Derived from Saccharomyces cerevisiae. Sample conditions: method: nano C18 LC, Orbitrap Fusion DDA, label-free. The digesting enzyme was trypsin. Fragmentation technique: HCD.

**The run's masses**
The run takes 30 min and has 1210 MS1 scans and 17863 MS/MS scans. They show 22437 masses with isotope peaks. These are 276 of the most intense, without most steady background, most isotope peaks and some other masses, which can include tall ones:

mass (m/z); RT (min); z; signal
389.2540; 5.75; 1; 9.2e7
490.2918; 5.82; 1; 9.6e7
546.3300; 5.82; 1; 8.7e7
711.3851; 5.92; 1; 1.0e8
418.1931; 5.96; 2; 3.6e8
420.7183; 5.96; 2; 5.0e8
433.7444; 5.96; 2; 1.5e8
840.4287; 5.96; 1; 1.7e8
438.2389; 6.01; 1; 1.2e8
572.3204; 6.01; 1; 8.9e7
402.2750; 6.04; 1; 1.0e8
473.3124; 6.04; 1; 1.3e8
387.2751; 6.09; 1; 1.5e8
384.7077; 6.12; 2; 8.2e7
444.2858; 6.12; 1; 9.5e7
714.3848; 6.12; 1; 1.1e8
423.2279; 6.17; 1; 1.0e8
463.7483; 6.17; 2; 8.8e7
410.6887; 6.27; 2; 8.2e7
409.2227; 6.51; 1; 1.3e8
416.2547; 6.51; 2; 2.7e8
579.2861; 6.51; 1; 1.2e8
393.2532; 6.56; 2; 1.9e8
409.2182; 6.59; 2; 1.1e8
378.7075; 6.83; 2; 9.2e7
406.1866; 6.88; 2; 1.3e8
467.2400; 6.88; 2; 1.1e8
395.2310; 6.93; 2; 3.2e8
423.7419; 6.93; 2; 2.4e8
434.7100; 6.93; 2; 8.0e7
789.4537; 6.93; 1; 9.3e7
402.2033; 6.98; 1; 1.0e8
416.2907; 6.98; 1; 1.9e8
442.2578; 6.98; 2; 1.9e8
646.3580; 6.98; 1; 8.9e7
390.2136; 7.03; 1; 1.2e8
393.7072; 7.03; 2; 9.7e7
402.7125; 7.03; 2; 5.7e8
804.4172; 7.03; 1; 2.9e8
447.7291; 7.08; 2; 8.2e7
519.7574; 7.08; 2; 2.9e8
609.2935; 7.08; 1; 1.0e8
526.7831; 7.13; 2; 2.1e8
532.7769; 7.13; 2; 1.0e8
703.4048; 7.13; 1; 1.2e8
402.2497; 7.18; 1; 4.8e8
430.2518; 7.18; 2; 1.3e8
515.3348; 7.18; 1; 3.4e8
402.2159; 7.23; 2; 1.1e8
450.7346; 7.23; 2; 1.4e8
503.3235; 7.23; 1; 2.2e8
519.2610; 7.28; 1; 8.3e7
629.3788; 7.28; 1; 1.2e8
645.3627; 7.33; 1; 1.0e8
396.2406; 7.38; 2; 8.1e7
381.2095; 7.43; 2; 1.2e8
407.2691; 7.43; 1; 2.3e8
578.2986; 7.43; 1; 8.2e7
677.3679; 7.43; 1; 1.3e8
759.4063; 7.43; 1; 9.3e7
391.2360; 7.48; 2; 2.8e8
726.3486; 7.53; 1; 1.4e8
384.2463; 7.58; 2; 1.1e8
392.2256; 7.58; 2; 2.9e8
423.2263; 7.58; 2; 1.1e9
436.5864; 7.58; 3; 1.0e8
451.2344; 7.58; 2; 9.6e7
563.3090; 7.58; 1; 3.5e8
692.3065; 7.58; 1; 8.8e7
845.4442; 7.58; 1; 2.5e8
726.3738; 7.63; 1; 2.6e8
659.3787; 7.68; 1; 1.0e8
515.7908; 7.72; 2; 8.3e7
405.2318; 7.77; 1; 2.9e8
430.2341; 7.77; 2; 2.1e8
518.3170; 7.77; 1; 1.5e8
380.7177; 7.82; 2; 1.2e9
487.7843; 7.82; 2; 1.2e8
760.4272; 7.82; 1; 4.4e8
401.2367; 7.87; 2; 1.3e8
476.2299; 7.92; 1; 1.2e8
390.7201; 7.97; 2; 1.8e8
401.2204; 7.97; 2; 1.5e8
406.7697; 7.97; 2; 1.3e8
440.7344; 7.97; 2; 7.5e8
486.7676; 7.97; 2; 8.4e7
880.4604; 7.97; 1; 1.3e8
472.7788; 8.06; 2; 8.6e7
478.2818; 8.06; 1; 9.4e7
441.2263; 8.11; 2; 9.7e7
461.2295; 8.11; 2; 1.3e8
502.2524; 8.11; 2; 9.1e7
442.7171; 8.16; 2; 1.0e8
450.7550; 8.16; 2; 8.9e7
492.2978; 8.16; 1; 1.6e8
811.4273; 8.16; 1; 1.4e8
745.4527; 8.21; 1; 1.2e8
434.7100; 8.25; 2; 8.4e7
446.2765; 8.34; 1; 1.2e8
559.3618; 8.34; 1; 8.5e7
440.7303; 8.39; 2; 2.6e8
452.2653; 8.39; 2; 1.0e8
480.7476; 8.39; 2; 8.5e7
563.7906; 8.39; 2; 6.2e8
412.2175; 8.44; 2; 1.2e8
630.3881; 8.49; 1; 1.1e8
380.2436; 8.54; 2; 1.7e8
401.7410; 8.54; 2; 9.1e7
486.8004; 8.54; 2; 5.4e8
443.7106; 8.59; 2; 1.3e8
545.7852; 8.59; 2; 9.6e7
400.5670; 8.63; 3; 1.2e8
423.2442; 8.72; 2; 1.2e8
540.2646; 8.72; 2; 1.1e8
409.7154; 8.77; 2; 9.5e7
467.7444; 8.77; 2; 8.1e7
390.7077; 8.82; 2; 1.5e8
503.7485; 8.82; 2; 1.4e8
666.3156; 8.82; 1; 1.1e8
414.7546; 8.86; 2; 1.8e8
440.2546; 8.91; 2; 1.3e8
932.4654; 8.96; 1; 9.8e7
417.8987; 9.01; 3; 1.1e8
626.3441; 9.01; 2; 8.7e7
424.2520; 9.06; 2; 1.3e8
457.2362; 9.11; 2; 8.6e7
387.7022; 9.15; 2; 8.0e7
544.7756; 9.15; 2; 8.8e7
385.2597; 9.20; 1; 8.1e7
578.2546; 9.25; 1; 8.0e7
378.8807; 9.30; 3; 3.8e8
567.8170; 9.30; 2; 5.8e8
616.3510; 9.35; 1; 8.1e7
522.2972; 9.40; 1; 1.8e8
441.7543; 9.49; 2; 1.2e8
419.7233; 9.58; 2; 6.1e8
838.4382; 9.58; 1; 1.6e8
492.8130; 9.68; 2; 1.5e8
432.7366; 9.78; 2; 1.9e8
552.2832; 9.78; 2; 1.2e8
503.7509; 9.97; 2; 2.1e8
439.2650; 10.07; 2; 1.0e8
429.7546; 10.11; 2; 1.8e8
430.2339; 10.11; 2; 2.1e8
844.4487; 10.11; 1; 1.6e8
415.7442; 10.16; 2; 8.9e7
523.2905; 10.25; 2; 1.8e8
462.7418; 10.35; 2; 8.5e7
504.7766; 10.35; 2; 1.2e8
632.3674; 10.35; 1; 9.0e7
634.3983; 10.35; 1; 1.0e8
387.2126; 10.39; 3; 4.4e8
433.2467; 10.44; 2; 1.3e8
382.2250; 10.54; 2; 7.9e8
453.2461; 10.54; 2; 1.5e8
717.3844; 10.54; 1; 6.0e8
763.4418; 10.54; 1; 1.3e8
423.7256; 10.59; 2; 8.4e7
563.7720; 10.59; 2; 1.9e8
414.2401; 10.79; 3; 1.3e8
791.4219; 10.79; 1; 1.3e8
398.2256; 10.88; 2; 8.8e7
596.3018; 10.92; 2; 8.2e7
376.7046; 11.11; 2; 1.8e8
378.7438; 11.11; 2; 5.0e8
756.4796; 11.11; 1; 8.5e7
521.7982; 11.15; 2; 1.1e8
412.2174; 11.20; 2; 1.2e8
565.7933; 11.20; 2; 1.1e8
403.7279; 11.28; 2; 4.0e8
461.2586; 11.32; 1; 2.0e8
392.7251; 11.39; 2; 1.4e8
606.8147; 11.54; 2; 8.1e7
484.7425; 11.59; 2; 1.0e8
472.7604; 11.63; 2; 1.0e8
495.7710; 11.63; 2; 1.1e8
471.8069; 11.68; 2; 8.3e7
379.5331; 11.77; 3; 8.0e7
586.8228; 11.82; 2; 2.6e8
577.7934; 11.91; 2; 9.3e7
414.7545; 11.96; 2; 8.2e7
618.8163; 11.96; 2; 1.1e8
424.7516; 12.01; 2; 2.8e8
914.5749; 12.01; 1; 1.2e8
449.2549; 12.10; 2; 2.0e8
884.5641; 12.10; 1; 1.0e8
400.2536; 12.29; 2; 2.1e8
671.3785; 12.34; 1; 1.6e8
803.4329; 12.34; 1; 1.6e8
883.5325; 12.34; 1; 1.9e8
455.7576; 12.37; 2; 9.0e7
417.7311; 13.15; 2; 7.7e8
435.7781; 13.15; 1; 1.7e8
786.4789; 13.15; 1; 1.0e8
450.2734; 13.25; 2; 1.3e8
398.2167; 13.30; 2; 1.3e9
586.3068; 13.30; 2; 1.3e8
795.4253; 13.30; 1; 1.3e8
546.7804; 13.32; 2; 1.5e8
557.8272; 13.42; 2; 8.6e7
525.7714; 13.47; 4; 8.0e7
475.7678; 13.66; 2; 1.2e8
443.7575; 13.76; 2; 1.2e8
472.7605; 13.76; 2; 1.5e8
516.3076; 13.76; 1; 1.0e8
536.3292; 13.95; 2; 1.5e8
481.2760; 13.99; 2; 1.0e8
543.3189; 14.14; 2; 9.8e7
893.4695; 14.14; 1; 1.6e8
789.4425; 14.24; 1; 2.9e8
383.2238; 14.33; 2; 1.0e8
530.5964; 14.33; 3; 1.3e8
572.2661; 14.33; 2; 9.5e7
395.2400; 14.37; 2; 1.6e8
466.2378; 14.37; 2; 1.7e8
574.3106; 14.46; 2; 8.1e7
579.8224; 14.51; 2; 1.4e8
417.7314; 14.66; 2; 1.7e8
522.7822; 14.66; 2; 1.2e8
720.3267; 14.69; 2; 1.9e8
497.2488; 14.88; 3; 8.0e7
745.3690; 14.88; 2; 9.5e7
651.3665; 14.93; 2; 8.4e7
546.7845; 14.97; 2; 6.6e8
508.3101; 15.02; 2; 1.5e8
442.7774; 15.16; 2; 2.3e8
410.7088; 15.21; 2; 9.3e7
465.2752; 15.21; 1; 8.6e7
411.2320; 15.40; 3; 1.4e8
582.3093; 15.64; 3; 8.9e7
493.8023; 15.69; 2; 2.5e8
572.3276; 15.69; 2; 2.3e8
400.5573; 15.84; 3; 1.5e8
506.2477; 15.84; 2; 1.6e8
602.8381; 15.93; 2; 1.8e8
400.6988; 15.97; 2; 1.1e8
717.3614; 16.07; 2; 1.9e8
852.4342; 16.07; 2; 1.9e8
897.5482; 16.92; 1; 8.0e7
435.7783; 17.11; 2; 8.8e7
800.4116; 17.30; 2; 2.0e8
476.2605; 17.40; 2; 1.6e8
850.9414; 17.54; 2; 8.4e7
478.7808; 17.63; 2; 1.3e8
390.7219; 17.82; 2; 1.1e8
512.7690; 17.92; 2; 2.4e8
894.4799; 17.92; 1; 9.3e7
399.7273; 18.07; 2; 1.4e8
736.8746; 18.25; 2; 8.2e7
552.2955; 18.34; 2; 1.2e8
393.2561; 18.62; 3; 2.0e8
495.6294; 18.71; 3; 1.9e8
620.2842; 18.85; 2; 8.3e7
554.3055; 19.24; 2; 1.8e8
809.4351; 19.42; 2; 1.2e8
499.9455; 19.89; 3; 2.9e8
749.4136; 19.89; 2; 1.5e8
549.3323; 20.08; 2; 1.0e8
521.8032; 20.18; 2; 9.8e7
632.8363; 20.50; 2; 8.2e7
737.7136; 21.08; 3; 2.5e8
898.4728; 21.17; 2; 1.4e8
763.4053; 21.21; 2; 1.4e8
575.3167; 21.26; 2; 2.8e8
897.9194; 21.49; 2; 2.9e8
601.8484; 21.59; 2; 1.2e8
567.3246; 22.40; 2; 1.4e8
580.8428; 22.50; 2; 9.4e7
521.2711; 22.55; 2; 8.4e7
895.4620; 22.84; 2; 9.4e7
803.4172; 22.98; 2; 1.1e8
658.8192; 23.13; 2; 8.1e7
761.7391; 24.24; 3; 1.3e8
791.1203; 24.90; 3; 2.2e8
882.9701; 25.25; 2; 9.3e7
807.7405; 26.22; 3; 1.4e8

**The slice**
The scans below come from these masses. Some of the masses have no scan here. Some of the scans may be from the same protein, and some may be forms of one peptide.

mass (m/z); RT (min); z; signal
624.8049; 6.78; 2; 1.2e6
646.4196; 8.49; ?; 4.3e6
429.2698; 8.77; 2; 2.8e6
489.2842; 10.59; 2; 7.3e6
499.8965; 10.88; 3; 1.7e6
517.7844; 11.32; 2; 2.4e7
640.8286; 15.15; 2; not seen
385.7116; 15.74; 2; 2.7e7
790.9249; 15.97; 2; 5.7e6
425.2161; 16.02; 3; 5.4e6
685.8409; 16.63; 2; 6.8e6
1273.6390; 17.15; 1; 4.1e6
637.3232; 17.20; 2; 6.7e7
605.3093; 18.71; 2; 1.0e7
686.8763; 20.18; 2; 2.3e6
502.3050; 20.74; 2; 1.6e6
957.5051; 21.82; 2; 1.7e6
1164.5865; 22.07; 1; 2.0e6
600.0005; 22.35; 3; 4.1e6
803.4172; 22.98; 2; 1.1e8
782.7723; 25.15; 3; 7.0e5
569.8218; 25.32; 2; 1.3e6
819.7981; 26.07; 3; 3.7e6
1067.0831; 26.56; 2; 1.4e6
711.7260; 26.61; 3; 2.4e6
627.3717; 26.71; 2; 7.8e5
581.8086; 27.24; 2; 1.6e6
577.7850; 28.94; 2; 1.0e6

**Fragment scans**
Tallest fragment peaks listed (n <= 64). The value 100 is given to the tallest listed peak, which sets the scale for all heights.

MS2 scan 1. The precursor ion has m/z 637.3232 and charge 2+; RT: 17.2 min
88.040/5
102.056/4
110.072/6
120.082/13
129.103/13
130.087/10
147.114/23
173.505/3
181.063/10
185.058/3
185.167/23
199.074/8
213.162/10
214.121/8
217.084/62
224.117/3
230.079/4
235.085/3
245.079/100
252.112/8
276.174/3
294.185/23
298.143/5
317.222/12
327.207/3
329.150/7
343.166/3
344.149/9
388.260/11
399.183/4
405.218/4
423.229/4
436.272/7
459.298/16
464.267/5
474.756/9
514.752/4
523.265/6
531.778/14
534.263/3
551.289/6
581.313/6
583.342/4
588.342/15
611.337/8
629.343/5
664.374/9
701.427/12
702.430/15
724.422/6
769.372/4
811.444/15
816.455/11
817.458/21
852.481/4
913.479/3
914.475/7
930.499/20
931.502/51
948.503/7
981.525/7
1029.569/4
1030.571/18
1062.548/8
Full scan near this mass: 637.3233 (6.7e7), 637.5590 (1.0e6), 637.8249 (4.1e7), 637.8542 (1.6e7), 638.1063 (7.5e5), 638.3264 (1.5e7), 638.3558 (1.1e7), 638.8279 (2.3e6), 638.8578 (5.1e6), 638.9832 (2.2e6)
Annotated peaks: 147.114 y1 | 317.222 y3 | 388.260 y4 | 459.298 y5 | 588.342 y6 | 701.427 y7 | 816.455 y8 | 930.499 y9 | 1029.569 y10 | 245.079 b2 | 344.149 b3 | 129.103 y1-H2O | 130.087 y1-NH3 | 913.479 y9-NH3 | 88.040 a1 | 217.084 a2 | 214.121 int VN | 230.079 int ND | 329.150 int VND | 343.166 int EVN | 102.056 imm. E
Match: DEVNDLEAAGIK, 99%

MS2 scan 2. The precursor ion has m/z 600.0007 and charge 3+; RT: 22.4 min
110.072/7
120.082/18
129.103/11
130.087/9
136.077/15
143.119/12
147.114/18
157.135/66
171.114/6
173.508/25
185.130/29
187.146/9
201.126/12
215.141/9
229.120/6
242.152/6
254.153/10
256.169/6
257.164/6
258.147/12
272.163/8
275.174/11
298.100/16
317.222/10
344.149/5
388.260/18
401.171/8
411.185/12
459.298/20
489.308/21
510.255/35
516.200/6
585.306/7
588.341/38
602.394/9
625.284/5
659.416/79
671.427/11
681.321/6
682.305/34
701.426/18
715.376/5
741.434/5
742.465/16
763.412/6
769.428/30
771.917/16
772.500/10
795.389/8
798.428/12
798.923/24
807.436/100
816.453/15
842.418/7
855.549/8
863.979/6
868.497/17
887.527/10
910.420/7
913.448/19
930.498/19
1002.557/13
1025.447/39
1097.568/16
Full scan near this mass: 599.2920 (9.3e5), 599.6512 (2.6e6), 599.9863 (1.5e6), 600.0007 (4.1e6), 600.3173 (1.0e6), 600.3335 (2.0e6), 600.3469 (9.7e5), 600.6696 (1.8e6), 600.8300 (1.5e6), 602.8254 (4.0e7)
Relative to scan 1, this peptide measures about 524.35 Da heavier. The peaks in common include that scan's y1, y3, y4, y5, y6, y7, y8 and y9. Shifted by that mass: scan 1's b2 to 769.428 (b7 here), b3 to 868.497 (b8 here).
Annotated peaks: 147.114 y1 | 317.222 y3 | 388.260 y4 | 459.298 y5 | 588.341 y6 | 701.426 y7 | 816.453 y8 | 930.498 y9 | 715.376 y13++ | 771.917 y14++ | 807.436 y15++ | 863.979 y16++ | 185.130 b2 | 256.169 b3 | 769.428 b7 | 868.497 b8 | 1097.568 b10 | 129.103 y1-H2O | 130.087 y1-NH3 | 798.923 y15-NH3++ | 157.135 a2 | 741.434 a7 | 143.119 int GI-CO | 171.114 int GI | 201.126 int EV-CO | 229.120 int EV | 242.152 int AGI | 344.149 int DEV
Match: ALALRDEVNDLEAAGIK, 99%

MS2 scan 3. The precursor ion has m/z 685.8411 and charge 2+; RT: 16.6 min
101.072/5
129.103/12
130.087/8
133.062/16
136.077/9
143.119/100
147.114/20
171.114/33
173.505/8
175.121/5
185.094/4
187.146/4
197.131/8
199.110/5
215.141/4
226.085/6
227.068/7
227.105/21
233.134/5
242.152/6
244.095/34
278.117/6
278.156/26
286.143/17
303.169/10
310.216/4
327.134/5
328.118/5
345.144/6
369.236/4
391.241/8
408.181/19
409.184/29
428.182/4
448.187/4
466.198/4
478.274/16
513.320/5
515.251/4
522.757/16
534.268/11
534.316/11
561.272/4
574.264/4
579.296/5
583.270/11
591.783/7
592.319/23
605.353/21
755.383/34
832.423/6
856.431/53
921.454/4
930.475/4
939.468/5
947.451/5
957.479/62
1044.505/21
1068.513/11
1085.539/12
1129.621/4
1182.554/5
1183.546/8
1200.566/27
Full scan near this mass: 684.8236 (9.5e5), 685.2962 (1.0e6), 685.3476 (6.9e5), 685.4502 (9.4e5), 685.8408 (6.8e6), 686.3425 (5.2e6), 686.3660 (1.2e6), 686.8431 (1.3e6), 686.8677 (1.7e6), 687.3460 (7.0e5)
Annotated peaks: 147.114 y1 | 278.156 y2 | 391.241 y3 | 478.274 y4 | 592.319 y5 | 755.383 y6 | 856.431 y7 | 957.479 y8 | 1085.539 y9 | 1200.566 y10 | 171.114 b2 | 286.143 b3 | 515.251 b5 | 129.103 y1-H2O | 130.087 y1-NH3 | 939.468 y8-H2O | 1068.513 y9-NH3 | 534.268 y9-H2O++ | 1182.554 y10-H2O | 1183.546 y10-NH3 | 591.783 y10-H2O++ | 143.119 a2 | 244.095 int DQ | 278.117 int YN | 327.134 int DQT-H2O | 345.144 int DQT | 466.198 int TYNS | 101.072 imm. Q | 136.077 imm. Y
Match: GIDQTTYNSIMK, 99%

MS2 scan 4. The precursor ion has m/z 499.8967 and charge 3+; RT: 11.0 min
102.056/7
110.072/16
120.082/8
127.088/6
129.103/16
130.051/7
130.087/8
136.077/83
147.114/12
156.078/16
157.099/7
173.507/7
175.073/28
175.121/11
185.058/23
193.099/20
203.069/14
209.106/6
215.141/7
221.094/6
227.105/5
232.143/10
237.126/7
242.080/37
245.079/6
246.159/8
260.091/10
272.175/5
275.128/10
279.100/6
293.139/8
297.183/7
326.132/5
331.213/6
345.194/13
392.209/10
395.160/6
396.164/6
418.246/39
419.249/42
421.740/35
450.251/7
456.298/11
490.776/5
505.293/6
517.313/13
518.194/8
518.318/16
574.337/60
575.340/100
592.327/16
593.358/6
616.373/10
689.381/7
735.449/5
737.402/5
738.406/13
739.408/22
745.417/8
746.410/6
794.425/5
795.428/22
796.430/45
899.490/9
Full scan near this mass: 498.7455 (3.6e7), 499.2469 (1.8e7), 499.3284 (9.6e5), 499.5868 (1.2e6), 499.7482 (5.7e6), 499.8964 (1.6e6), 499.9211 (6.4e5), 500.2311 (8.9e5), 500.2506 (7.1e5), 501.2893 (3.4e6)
Annotated peaks: 156.078 y1 | 293.139 y2 | 392.209 y3 | 505.293 y4 | 592.327 y5 | 689.381 y6 | 345.194 y6++ | 746.410 y7 | 275.128 y2-H2O | 518.194 b4-H2O | 102.056 imm. E | 110.072 imm. H | 136.077 imm. Y
Match: QEYDESGPSIVHH, 95%

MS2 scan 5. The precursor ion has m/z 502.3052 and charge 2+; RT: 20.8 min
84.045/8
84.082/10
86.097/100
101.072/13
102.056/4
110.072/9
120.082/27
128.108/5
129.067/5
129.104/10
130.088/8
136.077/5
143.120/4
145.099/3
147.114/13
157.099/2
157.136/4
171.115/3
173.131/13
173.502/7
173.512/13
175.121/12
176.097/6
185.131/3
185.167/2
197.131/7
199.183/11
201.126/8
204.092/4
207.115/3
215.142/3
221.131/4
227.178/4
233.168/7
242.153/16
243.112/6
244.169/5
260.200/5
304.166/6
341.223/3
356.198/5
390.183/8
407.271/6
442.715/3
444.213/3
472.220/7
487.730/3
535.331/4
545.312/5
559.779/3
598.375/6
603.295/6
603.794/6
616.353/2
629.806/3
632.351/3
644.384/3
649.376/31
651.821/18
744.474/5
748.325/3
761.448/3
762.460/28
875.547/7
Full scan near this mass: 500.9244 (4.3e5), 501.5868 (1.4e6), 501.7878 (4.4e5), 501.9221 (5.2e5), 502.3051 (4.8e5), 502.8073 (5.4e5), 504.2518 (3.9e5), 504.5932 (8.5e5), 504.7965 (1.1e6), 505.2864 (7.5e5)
Annotated peaks: 147.114 y1 | 260.200 y2 | 407.271 y3 | 535.331 y4 | 649.376 y5 | 762.460 y6 | 875.547 y7 | 129.067 b2 | 242.153 b3 | 129.104 y1-H2O | 130.088 y1-NH3 | 632.351 y5-NH3 | 101.072 a2 | 157.136 int AL-CO | 185.131 int AL | 199.183 int LL-CO | 227.178 int LL | 243.112 int NQ | 341.223 int LLN | 356.198 int LNQ | 390.183 int NQF | 84.045 imm. Q-NH3 | 84.082 imm. K-NH3 | 86.097 imm. L/I | 120.082 imm. F
Match: GALLNQFIK, 99%

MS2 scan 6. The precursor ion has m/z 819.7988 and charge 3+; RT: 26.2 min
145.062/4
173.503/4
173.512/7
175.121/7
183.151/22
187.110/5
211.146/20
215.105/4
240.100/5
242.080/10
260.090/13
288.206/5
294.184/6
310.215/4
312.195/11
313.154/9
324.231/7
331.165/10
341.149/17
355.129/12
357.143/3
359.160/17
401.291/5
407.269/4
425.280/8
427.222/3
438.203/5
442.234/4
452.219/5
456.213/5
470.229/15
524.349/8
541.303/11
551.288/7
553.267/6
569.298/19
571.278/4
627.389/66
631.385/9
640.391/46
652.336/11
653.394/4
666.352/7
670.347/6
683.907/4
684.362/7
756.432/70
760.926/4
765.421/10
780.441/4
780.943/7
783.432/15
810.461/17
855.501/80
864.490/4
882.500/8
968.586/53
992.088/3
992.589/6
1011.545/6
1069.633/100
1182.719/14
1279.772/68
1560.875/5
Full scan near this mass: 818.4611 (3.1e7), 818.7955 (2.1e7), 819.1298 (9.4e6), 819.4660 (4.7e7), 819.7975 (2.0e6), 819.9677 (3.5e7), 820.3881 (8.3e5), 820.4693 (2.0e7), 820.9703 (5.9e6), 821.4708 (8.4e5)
Annotated peaks: no assignments
Match: unassigned

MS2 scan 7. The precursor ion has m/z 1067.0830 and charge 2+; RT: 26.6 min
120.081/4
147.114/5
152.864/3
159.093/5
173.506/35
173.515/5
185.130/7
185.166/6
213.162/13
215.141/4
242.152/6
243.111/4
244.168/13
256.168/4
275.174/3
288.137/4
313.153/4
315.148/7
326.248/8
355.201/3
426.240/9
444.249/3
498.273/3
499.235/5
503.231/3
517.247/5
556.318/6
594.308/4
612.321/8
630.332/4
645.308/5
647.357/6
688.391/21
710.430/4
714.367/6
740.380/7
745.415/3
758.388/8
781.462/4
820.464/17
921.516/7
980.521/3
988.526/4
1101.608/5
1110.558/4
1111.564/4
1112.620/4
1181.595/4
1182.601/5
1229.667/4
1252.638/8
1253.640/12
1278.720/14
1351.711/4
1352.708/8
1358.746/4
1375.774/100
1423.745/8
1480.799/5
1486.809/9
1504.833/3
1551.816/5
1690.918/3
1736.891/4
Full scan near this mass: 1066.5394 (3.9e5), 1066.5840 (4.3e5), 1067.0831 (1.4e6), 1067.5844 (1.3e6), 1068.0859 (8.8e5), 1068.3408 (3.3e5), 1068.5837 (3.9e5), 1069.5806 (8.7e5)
Annotated peaks: 147.114 y1 | 275.174 y2 | 820.464 y7 | 921.516 y8 | 1278.720 y11 | 1375.774 y12 | 688.391 y12++ | 185.130 b2 | 256.168 b3 | 444.249 b5 | 630.332 b6 | 758.388 b7 | 1358.746 y12-NH3 | 1486.809 y13-NH3 | 426.240 b5-H2O | 612.321 b6-H2O | 740.380 b7-H2O | 242.152 int LQ | 288.137 int TW | 315.148 int WQ | 503.231 int STWQ | 556.318 int PPIFT | 120.081 imm. F | 159.093 imm. W
Match: IAASTWQPPIFTPTYALQK, 99%

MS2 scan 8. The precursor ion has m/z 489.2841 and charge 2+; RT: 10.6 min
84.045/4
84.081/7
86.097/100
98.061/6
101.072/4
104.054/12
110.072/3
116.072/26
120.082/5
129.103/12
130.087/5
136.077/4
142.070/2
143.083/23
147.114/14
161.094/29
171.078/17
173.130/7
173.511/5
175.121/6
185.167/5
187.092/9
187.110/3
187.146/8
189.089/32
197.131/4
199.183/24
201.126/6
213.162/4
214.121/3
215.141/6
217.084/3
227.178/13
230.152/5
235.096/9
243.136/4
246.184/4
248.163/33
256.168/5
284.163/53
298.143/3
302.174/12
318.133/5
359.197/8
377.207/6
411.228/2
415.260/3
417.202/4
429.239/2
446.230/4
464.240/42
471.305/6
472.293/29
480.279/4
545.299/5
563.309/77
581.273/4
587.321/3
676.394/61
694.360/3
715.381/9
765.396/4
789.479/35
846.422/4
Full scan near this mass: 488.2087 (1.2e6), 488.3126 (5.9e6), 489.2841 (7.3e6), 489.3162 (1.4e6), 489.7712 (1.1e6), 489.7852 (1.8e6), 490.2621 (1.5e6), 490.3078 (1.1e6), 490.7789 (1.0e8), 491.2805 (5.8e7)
Annotated peaks: 147.114 y1 | 248.163 y2 | 377.207 y3 | 464.240 y4 | 563.309 y5 | 676.394 y6 | 789.479 y7 | 189.089 b2 | 302.174 b3 | 415.260 b4 | 129.103 y1-H2O | 130.087 y1-NH3 | 230.152 y2-H2O | 359.197 y3-H2O | 446.230 y4-H2O | 545.299 y5-H2O | 171.078 b2-H2O | 284.163 b3-H2O | 161.094 a2 | 480.279 parent-H2O++ | 185.167 int IV-CO | 187.110 int VS | 187.146 int TL-CO | 197.131 int TL-H2O | 199.183 int LI-CO | 213.162 int IV | 215.141 int TL | 217.084 int SE | 227.178 int LI | 318.133 int SET | 417.202 int VSET | 429.239 int IVSE | 84.045 imm. E-H2O | 84.081 imm. K-NH3 | 86.097 imm. L/I
Match: STLIVSETK, 99%

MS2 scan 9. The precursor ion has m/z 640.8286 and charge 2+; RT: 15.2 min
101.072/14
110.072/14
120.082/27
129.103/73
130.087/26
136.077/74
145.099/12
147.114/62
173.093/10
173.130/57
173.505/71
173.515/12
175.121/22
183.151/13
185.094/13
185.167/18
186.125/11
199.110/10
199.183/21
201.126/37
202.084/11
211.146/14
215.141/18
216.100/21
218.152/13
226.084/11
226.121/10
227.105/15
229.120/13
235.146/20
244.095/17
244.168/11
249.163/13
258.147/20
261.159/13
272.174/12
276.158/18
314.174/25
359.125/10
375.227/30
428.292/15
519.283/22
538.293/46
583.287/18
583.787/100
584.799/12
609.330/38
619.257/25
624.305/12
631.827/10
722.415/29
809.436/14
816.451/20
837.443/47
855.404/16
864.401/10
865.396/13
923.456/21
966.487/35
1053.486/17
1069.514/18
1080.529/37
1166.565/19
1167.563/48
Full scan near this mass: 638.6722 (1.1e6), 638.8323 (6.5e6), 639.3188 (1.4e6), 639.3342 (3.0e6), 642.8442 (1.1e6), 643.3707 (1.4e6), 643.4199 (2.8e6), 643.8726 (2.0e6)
Annotated peaks: 147.114 y1 | 276.158 y2 | 375.227 y3 | 538.293 y4 | 609.330 y5 | 722.415 y6 | 837.443 y7 | 966.487 y8 | 1080.529 y9 | 1167.563 y10 | 201.126 b2 | 129.103 y1-H2O | 130.087 y1-NH3 | 258.147 y2-H2O | 173.130 a2 | 631.827 parent-H2O++ | 359.125 int NED | 136.077 imm. Y
Match: LSNEDLAYVEK, 99%

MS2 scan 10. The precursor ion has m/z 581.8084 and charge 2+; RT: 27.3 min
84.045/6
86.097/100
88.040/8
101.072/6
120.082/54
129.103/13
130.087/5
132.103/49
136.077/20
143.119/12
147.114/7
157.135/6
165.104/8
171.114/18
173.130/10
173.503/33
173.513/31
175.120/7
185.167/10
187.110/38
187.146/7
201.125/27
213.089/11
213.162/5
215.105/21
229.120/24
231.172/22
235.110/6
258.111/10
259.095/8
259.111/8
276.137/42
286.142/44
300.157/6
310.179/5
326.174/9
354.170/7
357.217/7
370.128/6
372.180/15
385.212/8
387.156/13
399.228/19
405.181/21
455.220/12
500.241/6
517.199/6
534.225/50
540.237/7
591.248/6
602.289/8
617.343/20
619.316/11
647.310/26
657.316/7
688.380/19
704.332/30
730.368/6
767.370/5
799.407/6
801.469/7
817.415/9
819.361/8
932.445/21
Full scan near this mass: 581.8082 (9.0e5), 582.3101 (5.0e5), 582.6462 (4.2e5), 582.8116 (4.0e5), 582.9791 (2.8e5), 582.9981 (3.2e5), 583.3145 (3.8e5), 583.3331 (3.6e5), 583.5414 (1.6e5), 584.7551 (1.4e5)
Annotated peaks: 132.103 y1 | 231.172 y2 | 276.137 b2 | 405.181 b3 | 534.225 b4 | 647.310 b5 | 704.332 b6 | 817.415 b7 | 932.445 b8 | 213.162 y2-H2O | 259.111 b2-NH3 | 517.199 b4-NH3 | 799.407 b7-H2O | 619.316 a5 | 143.119 int IG-CO | 171.114 int IG | 187.110 int DV-CO | 201.125 int LD-CO | 215.105 int DV | 229.120 int LD | 258.111 int QE | 259.095 int EE | 286.142 int GLD | 300.157 int EIG | 354.170 int EEI-H2O | 372.180 int EEI | 385.212 int GLDV | 387.156 int QEE | 399.228 int IGLD | 500.241 int QEEI | 84.045 imm. E-H2O | 86.097 imm. L/I | 88.040 imm. D | 101.072 imm. Q | 120.082 imm. F
Match: FQEEIGLDVL, 99%

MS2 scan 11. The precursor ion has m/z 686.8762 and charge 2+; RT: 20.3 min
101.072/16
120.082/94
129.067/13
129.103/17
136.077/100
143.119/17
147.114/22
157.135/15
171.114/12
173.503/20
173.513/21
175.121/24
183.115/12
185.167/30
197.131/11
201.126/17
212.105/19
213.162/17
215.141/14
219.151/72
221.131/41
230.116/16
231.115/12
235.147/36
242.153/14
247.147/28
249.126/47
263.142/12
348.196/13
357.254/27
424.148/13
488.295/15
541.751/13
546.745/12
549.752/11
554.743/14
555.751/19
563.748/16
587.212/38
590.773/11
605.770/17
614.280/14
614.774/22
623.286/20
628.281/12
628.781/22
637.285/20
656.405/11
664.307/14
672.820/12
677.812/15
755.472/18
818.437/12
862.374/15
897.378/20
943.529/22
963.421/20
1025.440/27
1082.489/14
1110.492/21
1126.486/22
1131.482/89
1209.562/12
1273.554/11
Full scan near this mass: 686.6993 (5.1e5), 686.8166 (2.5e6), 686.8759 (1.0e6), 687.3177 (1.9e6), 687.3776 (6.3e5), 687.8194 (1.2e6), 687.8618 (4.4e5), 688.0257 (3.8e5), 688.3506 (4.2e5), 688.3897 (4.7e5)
Annotated peaks: 147.114 y1 | 488.295 y4 | 818.437 y7 | 129.103 y1-H2O | 215.141 a2 | 101.072 imm. Q
Match: LEQALAQMPIMK, 65% / SDTSNLVEGLPIK, 5%
More than one peptide fits the precursor and some of the fragments.

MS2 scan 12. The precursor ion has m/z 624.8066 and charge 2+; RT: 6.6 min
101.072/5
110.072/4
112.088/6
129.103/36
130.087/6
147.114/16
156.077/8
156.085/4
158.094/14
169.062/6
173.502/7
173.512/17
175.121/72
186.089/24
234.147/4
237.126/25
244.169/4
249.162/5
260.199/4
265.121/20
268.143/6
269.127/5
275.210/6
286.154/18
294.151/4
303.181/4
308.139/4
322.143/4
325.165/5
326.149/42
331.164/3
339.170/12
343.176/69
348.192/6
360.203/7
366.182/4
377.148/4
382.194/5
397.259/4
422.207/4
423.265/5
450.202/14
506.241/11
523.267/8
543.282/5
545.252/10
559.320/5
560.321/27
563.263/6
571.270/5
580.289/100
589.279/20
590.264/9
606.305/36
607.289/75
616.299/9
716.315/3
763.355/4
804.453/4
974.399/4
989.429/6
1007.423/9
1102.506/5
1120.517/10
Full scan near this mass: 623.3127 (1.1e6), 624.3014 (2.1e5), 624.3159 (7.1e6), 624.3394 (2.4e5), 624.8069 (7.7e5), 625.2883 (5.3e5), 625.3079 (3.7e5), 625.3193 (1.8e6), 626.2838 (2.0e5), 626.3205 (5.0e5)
Annotated peaks: 147.114 y1 | 275.210 y2 | 763.355 y6 | 1007.423 y8 | 1120.517 y9 | 716.315 b6 | 974.399 b8 | 1102.506 b9 | 129.103 y1-H2O | 130.087 y1-NH3 | 989.429 y8-H2O | 616.299 parent-NH3++
Match: KLEDDDEEKK, 90%

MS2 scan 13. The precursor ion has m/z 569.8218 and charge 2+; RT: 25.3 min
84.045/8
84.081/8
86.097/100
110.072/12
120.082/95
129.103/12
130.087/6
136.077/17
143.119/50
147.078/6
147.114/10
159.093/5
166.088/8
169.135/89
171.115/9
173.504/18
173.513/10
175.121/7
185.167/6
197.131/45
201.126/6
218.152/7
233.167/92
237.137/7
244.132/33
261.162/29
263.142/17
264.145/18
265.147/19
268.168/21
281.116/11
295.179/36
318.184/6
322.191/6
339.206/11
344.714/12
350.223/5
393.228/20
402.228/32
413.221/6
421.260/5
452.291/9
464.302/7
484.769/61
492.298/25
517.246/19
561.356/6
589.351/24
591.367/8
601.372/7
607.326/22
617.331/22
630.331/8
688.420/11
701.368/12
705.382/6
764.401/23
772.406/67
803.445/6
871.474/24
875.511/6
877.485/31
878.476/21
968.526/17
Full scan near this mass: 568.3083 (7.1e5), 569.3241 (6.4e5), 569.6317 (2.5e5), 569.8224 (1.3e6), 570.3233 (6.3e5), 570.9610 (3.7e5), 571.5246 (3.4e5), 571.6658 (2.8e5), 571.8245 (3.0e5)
Annotated peaks: 166.088 y1 | 281.116 y2 | 517.246 y4 | 630.331 y5 | 701.368 y6 | 772.406 y7 | 871.474 y8 | 968.526 y9 | 484.769 y9++ | 171.115 b2 | 268.168 b3 | 143.119 a2 | 322.191 int ALH | 339.206 int PVAA | 350.223 int LHV | 393.228 int AALH | 421.260 int ALHV | 452.291 int PVAAL | 589.351 int PVAALH | 86.097 imm. L/I | 110.072 imm. H | 120.082 imm. F
Match: GLPVAALHVDF, 99%

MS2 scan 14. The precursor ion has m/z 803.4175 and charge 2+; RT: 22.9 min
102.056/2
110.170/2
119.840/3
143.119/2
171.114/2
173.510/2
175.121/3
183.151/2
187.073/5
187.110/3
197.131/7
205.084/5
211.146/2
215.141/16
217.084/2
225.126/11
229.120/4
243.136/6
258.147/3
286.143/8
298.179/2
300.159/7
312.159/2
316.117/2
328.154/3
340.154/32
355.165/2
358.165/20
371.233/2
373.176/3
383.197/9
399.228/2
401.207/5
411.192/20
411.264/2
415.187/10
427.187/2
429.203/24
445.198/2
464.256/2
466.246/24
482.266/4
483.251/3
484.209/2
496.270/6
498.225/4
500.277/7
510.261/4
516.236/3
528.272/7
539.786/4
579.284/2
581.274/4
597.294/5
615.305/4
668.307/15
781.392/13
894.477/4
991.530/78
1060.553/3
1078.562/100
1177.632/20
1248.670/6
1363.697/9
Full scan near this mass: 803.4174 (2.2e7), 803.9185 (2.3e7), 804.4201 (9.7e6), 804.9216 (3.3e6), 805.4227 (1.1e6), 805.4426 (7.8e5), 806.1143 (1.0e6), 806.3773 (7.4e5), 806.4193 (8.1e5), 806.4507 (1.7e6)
Annotated peaks: no assignments
Match: unassigned

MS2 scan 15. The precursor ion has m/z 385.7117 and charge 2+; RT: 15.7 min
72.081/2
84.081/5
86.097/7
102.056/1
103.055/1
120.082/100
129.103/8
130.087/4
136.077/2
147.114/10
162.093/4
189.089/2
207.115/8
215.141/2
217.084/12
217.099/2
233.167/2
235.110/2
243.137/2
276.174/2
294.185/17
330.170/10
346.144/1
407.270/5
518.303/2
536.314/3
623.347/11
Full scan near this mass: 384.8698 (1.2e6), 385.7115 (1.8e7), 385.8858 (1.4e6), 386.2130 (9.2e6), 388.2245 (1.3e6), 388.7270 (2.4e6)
Annotated peaks: no assignments
Match: no reliable match

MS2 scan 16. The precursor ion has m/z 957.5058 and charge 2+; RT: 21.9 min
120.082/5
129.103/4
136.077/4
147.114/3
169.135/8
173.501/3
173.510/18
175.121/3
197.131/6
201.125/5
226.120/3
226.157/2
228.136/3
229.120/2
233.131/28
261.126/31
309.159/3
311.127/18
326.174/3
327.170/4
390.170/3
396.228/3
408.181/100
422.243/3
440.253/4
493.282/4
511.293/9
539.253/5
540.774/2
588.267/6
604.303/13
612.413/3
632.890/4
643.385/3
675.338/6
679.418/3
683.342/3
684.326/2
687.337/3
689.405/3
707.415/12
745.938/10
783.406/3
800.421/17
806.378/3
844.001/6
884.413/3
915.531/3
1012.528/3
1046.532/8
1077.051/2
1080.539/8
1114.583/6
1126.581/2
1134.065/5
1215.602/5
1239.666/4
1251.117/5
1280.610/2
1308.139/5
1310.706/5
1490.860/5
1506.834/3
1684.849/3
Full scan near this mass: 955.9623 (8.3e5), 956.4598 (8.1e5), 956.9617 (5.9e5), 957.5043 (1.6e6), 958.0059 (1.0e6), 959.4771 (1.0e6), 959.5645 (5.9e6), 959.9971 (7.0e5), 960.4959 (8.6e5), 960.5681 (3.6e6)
Annotated peaks: 311.127 y2 | 408.181 y3 | 604.303 y5 | 675.338 y6 | 1114.583 y10 | 800.421 b8 | 1126.581 b11 | 1239.666 b12 | 1310.706 b13 | 1506.834 b15 | 390.170 y3-H2O | 683.342 b7-H2O | 684.326 b7-NH3 | 309.159 int PQT-H2O | 327.170 int PQT | 440.253 int PQTL | 511.293 int PQTLA | 136.077 imm. Y
Match: IVSTEGNVPQTLAPVPYE, 90%

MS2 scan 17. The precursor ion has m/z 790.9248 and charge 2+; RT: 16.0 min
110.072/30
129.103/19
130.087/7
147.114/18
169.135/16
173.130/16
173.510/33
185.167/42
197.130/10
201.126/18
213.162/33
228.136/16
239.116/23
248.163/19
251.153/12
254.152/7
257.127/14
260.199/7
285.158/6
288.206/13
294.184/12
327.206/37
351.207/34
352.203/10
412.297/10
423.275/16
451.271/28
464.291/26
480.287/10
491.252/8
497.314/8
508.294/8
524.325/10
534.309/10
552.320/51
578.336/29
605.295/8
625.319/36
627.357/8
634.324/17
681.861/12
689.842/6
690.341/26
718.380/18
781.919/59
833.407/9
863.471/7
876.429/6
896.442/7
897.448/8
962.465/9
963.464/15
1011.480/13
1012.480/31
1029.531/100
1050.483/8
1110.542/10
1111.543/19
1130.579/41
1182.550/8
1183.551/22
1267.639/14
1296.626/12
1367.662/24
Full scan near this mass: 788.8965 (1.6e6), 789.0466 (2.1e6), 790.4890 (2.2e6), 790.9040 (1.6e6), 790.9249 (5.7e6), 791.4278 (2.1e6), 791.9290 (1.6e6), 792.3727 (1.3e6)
Annotated peaks: 147.114 y1 | 248.163 y2 | 491.252 y4 | 605.295 y5 | 718.380 y6 | 833.407 y7 | 1029.531 y9 | 1130.579 y10 | 1267.639 y11 | 634.324 y11++ | 201.126 b2 | 451.271 b4 | 552.320 b5 | 863.471 b8 | 129.103 y1-H2O | 130.087 y1-NH3 | 625.319 y11-H2O++ | 681.861 y12-H2O++ | 534.309 b5-H2O | 173.130 a2 | 423.275 a4 | 524.325 a5 | 781.919 parent-H2O++ | 169.135 int PV-CO | 197.130 int PV | 228.136 int LN | 239.116 int HT | 251.153 int LH | 352.203 int LHT | 110.072 imm. H
Match: SLLHTPVDLNNETK, 99%

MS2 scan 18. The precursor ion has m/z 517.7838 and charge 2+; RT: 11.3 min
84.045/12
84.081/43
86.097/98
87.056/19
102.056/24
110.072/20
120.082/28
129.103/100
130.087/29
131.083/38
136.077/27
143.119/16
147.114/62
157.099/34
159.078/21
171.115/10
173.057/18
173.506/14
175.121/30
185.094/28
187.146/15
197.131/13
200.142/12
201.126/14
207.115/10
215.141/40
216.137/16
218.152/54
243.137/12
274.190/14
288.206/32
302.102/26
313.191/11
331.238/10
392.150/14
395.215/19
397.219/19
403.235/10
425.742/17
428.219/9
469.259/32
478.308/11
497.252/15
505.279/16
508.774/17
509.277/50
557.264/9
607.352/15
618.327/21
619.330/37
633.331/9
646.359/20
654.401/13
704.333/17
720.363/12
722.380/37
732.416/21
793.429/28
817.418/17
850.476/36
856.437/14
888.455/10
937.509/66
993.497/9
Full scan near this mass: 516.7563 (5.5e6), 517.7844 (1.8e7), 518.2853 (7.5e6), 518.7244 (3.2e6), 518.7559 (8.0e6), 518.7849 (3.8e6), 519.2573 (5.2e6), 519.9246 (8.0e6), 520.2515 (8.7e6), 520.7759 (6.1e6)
Annotated peaks: 147.114 y1 | 218.152 y2 | 331.238 y3 | 478.308 y4 | 607.352 y5 | 722.380 y6 | 850.476 y7 | 425.742 y7++ | 937.509 y8 | 469.259 y8++ | 185.094 b2 | 313.191 b3 | 428.219 b4 | 557.264 b5 | 704.333 b6 | 817.418 b7 | 888.455 b8 | 129.103 y1-H2O | 130.087 y1-NH3 | 200.142 y2-H2O | 201.126 y2-NH3 | 157.099 a2 | 509.277 parent-NH3++ | 216.137 int SK | 392.150 int DEF | 84.045 imm. E-H2O | 84.081 imm. K-NH3 | 86.097 imm. L/I | 102.056 imm. E | 120.082 imm. F
Match: PSKDEFIAK, 99%

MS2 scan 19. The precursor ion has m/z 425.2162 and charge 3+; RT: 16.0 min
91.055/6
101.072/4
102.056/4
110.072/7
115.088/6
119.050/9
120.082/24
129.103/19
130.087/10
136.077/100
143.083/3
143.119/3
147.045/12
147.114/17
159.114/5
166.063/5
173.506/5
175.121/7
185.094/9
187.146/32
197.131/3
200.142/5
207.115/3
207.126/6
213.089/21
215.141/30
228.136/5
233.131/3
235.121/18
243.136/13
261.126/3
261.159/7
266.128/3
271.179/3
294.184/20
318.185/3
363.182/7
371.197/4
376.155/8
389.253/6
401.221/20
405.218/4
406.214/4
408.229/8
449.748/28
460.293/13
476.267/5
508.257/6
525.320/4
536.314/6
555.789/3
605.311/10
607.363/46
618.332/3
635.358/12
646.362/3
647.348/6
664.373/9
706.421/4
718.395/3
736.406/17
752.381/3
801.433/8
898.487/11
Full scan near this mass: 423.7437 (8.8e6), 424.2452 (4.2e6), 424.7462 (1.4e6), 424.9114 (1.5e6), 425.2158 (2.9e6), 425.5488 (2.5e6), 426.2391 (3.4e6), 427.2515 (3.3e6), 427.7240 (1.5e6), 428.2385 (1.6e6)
Annotated peaks: 147.114 y1 | 294.184 y2 | 536.314 y4 | 664.373 y5 | 801.433 y6 | 401.221 y6++ | 898.487 y7 | 449.748 y7++ | 555.789 y9++ | 261.126 b2 | 376.155 b3 | 129.103 y1-H2O | 130.087 y1-NH3 | 405.218 y3-H2O | 646.362 y5-H2O | 647.348 y5-NH3 | 233.131 a2 | 185.094 int PD-CO | 207.126 int PH-CO | 213.089 int PD | 215.141 int LE-CO | 235.121 int PH | 243.136 int LE | 266.128 int HQ | 363.182 int PHQ | 371.197 int QLE | 476.267 int PHQL | 508.257 int HQLE | 605.311 int PHQLE | 752.381 int PHQLEF | 101.072 imm. Q | 102.056 imm. E | 110.072 imm. H | 120.082 imm. F | 136.077 imm. Y
Match: YPDPHQLEFK, 99%

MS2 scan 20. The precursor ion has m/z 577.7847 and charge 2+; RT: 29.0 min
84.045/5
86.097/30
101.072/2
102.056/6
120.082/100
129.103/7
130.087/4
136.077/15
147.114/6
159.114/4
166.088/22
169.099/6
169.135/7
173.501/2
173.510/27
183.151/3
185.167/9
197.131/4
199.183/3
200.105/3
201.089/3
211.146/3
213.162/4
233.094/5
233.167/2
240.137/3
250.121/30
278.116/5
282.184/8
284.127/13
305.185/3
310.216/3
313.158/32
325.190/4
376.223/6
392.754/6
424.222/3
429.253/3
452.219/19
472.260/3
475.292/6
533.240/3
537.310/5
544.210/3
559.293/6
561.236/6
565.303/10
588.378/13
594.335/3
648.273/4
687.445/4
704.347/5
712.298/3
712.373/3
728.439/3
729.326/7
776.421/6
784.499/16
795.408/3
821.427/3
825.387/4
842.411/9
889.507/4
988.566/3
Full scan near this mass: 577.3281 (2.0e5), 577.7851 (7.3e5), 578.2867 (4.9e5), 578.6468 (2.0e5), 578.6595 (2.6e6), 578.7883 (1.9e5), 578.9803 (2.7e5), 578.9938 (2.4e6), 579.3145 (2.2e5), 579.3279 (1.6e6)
Annotated peaks: 166.088 y1 | 313.158 y2 | 594.335 y5 | 278.116 b2 | 561.236 b5 | 729.326 b7 | 842.411 b8 | 544.210 b5-NH3 | 712.298 b7-NH3 | 825.387 b8-NH3 | 250.121 a2 | 533.240 a5 | 169.099 int AP | 240.137 int APA | 282.184 int PAI | 284.127 int PDA | 429.253 int PAIF | 452.219 int PDAPA | 565.303 int PDAPAI | 86.097 imm. L/I | 120.082 imm. F | 136.077 imm. Y
Match: NYPDAPAIFF, 99%

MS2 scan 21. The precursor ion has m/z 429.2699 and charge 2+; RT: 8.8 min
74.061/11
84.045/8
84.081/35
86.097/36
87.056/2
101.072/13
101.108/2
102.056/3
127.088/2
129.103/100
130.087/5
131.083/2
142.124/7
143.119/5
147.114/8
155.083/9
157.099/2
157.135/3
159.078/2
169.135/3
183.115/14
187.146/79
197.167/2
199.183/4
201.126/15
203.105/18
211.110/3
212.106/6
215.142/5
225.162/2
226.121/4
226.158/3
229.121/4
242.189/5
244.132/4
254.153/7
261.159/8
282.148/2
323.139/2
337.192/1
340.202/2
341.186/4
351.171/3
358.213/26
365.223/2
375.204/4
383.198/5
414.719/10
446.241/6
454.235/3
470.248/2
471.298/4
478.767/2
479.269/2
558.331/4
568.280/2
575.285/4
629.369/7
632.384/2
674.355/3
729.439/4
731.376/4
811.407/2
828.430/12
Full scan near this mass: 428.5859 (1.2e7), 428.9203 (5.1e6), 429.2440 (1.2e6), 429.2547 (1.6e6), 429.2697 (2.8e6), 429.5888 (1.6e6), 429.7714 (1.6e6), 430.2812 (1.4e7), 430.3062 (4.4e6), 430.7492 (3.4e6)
Annotated peaks: 147.114 y1 | 632.384 y6 | 729.439 y7 | 365.223 y7++ | 226.158 b2 | 129.103 y1-H2O | 130.087 y1-NH3 | 242.189 y2-H2O | 337.192 b4-NH3 | 101.108 a1 | 84.081 imm. K-NH3 | 86.097 imm. L/I
Match: KPAGPFIK, 90%
Looks chimeric with: TILKPGVEANNK/3 at m/z 428.59, with 215.142 b2 | 261.159 y2 | 375.204 y3 | 446.241 y4 | 575.285 y5 | 674.355 y6 | 731.376 y7 | 828.430 y8

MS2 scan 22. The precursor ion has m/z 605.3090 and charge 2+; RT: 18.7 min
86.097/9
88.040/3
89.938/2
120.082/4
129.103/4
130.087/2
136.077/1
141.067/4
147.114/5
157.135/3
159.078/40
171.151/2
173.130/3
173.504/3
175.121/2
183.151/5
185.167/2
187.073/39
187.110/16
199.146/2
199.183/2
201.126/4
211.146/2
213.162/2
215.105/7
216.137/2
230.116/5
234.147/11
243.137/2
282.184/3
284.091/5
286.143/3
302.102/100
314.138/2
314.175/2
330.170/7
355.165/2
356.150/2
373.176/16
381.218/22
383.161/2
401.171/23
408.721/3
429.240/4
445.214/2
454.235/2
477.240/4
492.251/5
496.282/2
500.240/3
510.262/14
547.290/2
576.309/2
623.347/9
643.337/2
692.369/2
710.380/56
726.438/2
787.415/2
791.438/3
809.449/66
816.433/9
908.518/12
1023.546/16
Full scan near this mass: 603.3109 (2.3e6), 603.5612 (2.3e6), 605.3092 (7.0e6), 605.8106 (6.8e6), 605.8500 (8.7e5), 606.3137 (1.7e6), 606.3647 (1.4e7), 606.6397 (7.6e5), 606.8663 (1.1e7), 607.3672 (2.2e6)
Annotated peaks: 147.114 y1 | 234.147 y2 | 381.218 y3 | 510.262 y4 | 623.347 y5 | 710.380 y6 | 809.449 y7 | 908.518 y8 | 1023.546 y9 | 187.073 b2 | 302.102 b3 | 401.171 b4 | 500.240 b5 | 129.103 y1-H2O | 130.087 y1-NH3 | 216.137 y2-H2O | 492.251 y4-H2O | 692.369 y6-H2O | 791.438 y7-H2O | 284.091 b3-H2O | 383.161 b4-H2O | 88.040 a1 | 159.078 a2 | 373.176 a4 | 171.151 int VV-CO | 173.130 int SI-CO | 187.110 int VS | 199.146 int VV | 201.126 int SI | 215.105 int DV | 243.137 int IE | 286.143 int ADV | 314.175 int DVV | 330.170 int SIE | 429.240 int VSIE | 477.240 int SIEF | 86.097 imm. L/I | 120.082 imm. F
Match: DADVVSIEFSK, 99%

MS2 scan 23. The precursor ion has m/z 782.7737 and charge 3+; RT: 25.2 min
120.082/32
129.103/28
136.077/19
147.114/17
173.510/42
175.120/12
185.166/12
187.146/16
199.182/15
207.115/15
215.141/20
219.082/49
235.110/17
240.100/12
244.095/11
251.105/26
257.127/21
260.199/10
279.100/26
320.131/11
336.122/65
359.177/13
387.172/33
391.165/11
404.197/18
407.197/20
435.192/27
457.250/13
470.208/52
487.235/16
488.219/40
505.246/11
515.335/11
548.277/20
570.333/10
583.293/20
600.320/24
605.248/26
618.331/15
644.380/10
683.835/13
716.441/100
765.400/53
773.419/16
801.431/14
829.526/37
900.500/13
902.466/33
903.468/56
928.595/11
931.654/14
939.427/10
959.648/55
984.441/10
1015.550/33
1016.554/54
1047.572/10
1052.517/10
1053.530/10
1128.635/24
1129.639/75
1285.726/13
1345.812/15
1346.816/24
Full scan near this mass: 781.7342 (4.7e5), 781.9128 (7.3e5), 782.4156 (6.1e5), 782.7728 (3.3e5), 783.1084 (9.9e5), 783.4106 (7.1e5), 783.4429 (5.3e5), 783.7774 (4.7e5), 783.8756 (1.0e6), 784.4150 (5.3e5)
Annotated peaks: 147.114 y1 | 260.199 y2 | 716.441 y6 | 829.526 y7 | 928.595 y8 | 235.110 b2 | 801.431 b7 | 900.500 b8 | 1047.572 b9 | 129.103 y1-H2O | 207.115 a2 | 120.082 imm. F | 136.077 imm. Y
Match: SFVKPNQVFGADQVIPPYVLK, 90%

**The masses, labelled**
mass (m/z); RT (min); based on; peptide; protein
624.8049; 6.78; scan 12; KLEDDDEEKK; NOP56
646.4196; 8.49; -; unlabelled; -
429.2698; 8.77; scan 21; KPAGPFIK; ABF2
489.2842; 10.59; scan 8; STLIVSETK; NOP58
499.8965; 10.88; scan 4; QEYDESGPSIVHH; ACT1
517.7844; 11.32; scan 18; PSKDEFIAK; MET6
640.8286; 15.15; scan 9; LSNEDLAYVEK; SLA1
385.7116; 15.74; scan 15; unlabelled; -
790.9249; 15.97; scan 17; SLLHTPVDLNNETK; MET6
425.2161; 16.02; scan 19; YPDPHQLEFK; HIS5
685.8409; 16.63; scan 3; GIDQTTYNSIMK; ACT1
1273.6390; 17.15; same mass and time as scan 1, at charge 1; DEVNDLEAAGIK; MET6
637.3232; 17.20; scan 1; DEVNDLEAAGIK; MET6
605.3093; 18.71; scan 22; DADVVSIEFSK; MET6
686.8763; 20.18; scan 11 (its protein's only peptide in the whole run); LEQALAQMPIMK (uncertain); GCG1, if the peptide is right (rests on one peptide)
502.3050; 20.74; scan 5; GALLNQFIK; GCD2
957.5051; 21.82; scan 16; IVSTEGNVPQTLAPVPYE; RPL21A (or a close relative)
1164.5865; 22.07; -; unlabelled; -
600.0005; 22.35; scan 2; ALALRDEVNDLEAAGIK; MET6
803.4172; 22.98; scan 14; unlabelled; -
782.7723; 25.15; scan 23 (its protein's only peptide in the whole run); SFVKPNQVFGADQVIPPYVLK; YSC84 (rests on one peptide)
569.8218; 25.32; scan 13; GLPVAALHVDF; MET6
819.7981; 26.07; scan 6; unlabelled; -
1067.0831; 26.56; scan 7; IAASTWQPPIFTPTYALQK; BIO4
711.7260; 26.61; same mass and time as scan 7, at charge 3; IAASTWQPPIFTPTYALQK; BIO4
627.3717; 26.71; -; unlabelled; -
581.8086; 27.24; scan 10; FQEEIGLDVL; MET6
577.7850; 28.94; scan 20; NYPDAPAIFF; URA1

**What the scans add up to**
- Scans 1, 2, 10, 13, 17, 18 and 22: 7 peptides of 5-methyltetrahydropteroyltriglutamate--homocysteine methyltransferase (MET6, P05694). These scans cover residues 265-275, 336-349, 484-493, 591-607, 670-680 and 710-718 of its 767 residues.
- Scans 3 and 4: 2 peptides of Actin (ACT1, P60010). These scans cover residues 273-284 and 360-372 of its 375 residues.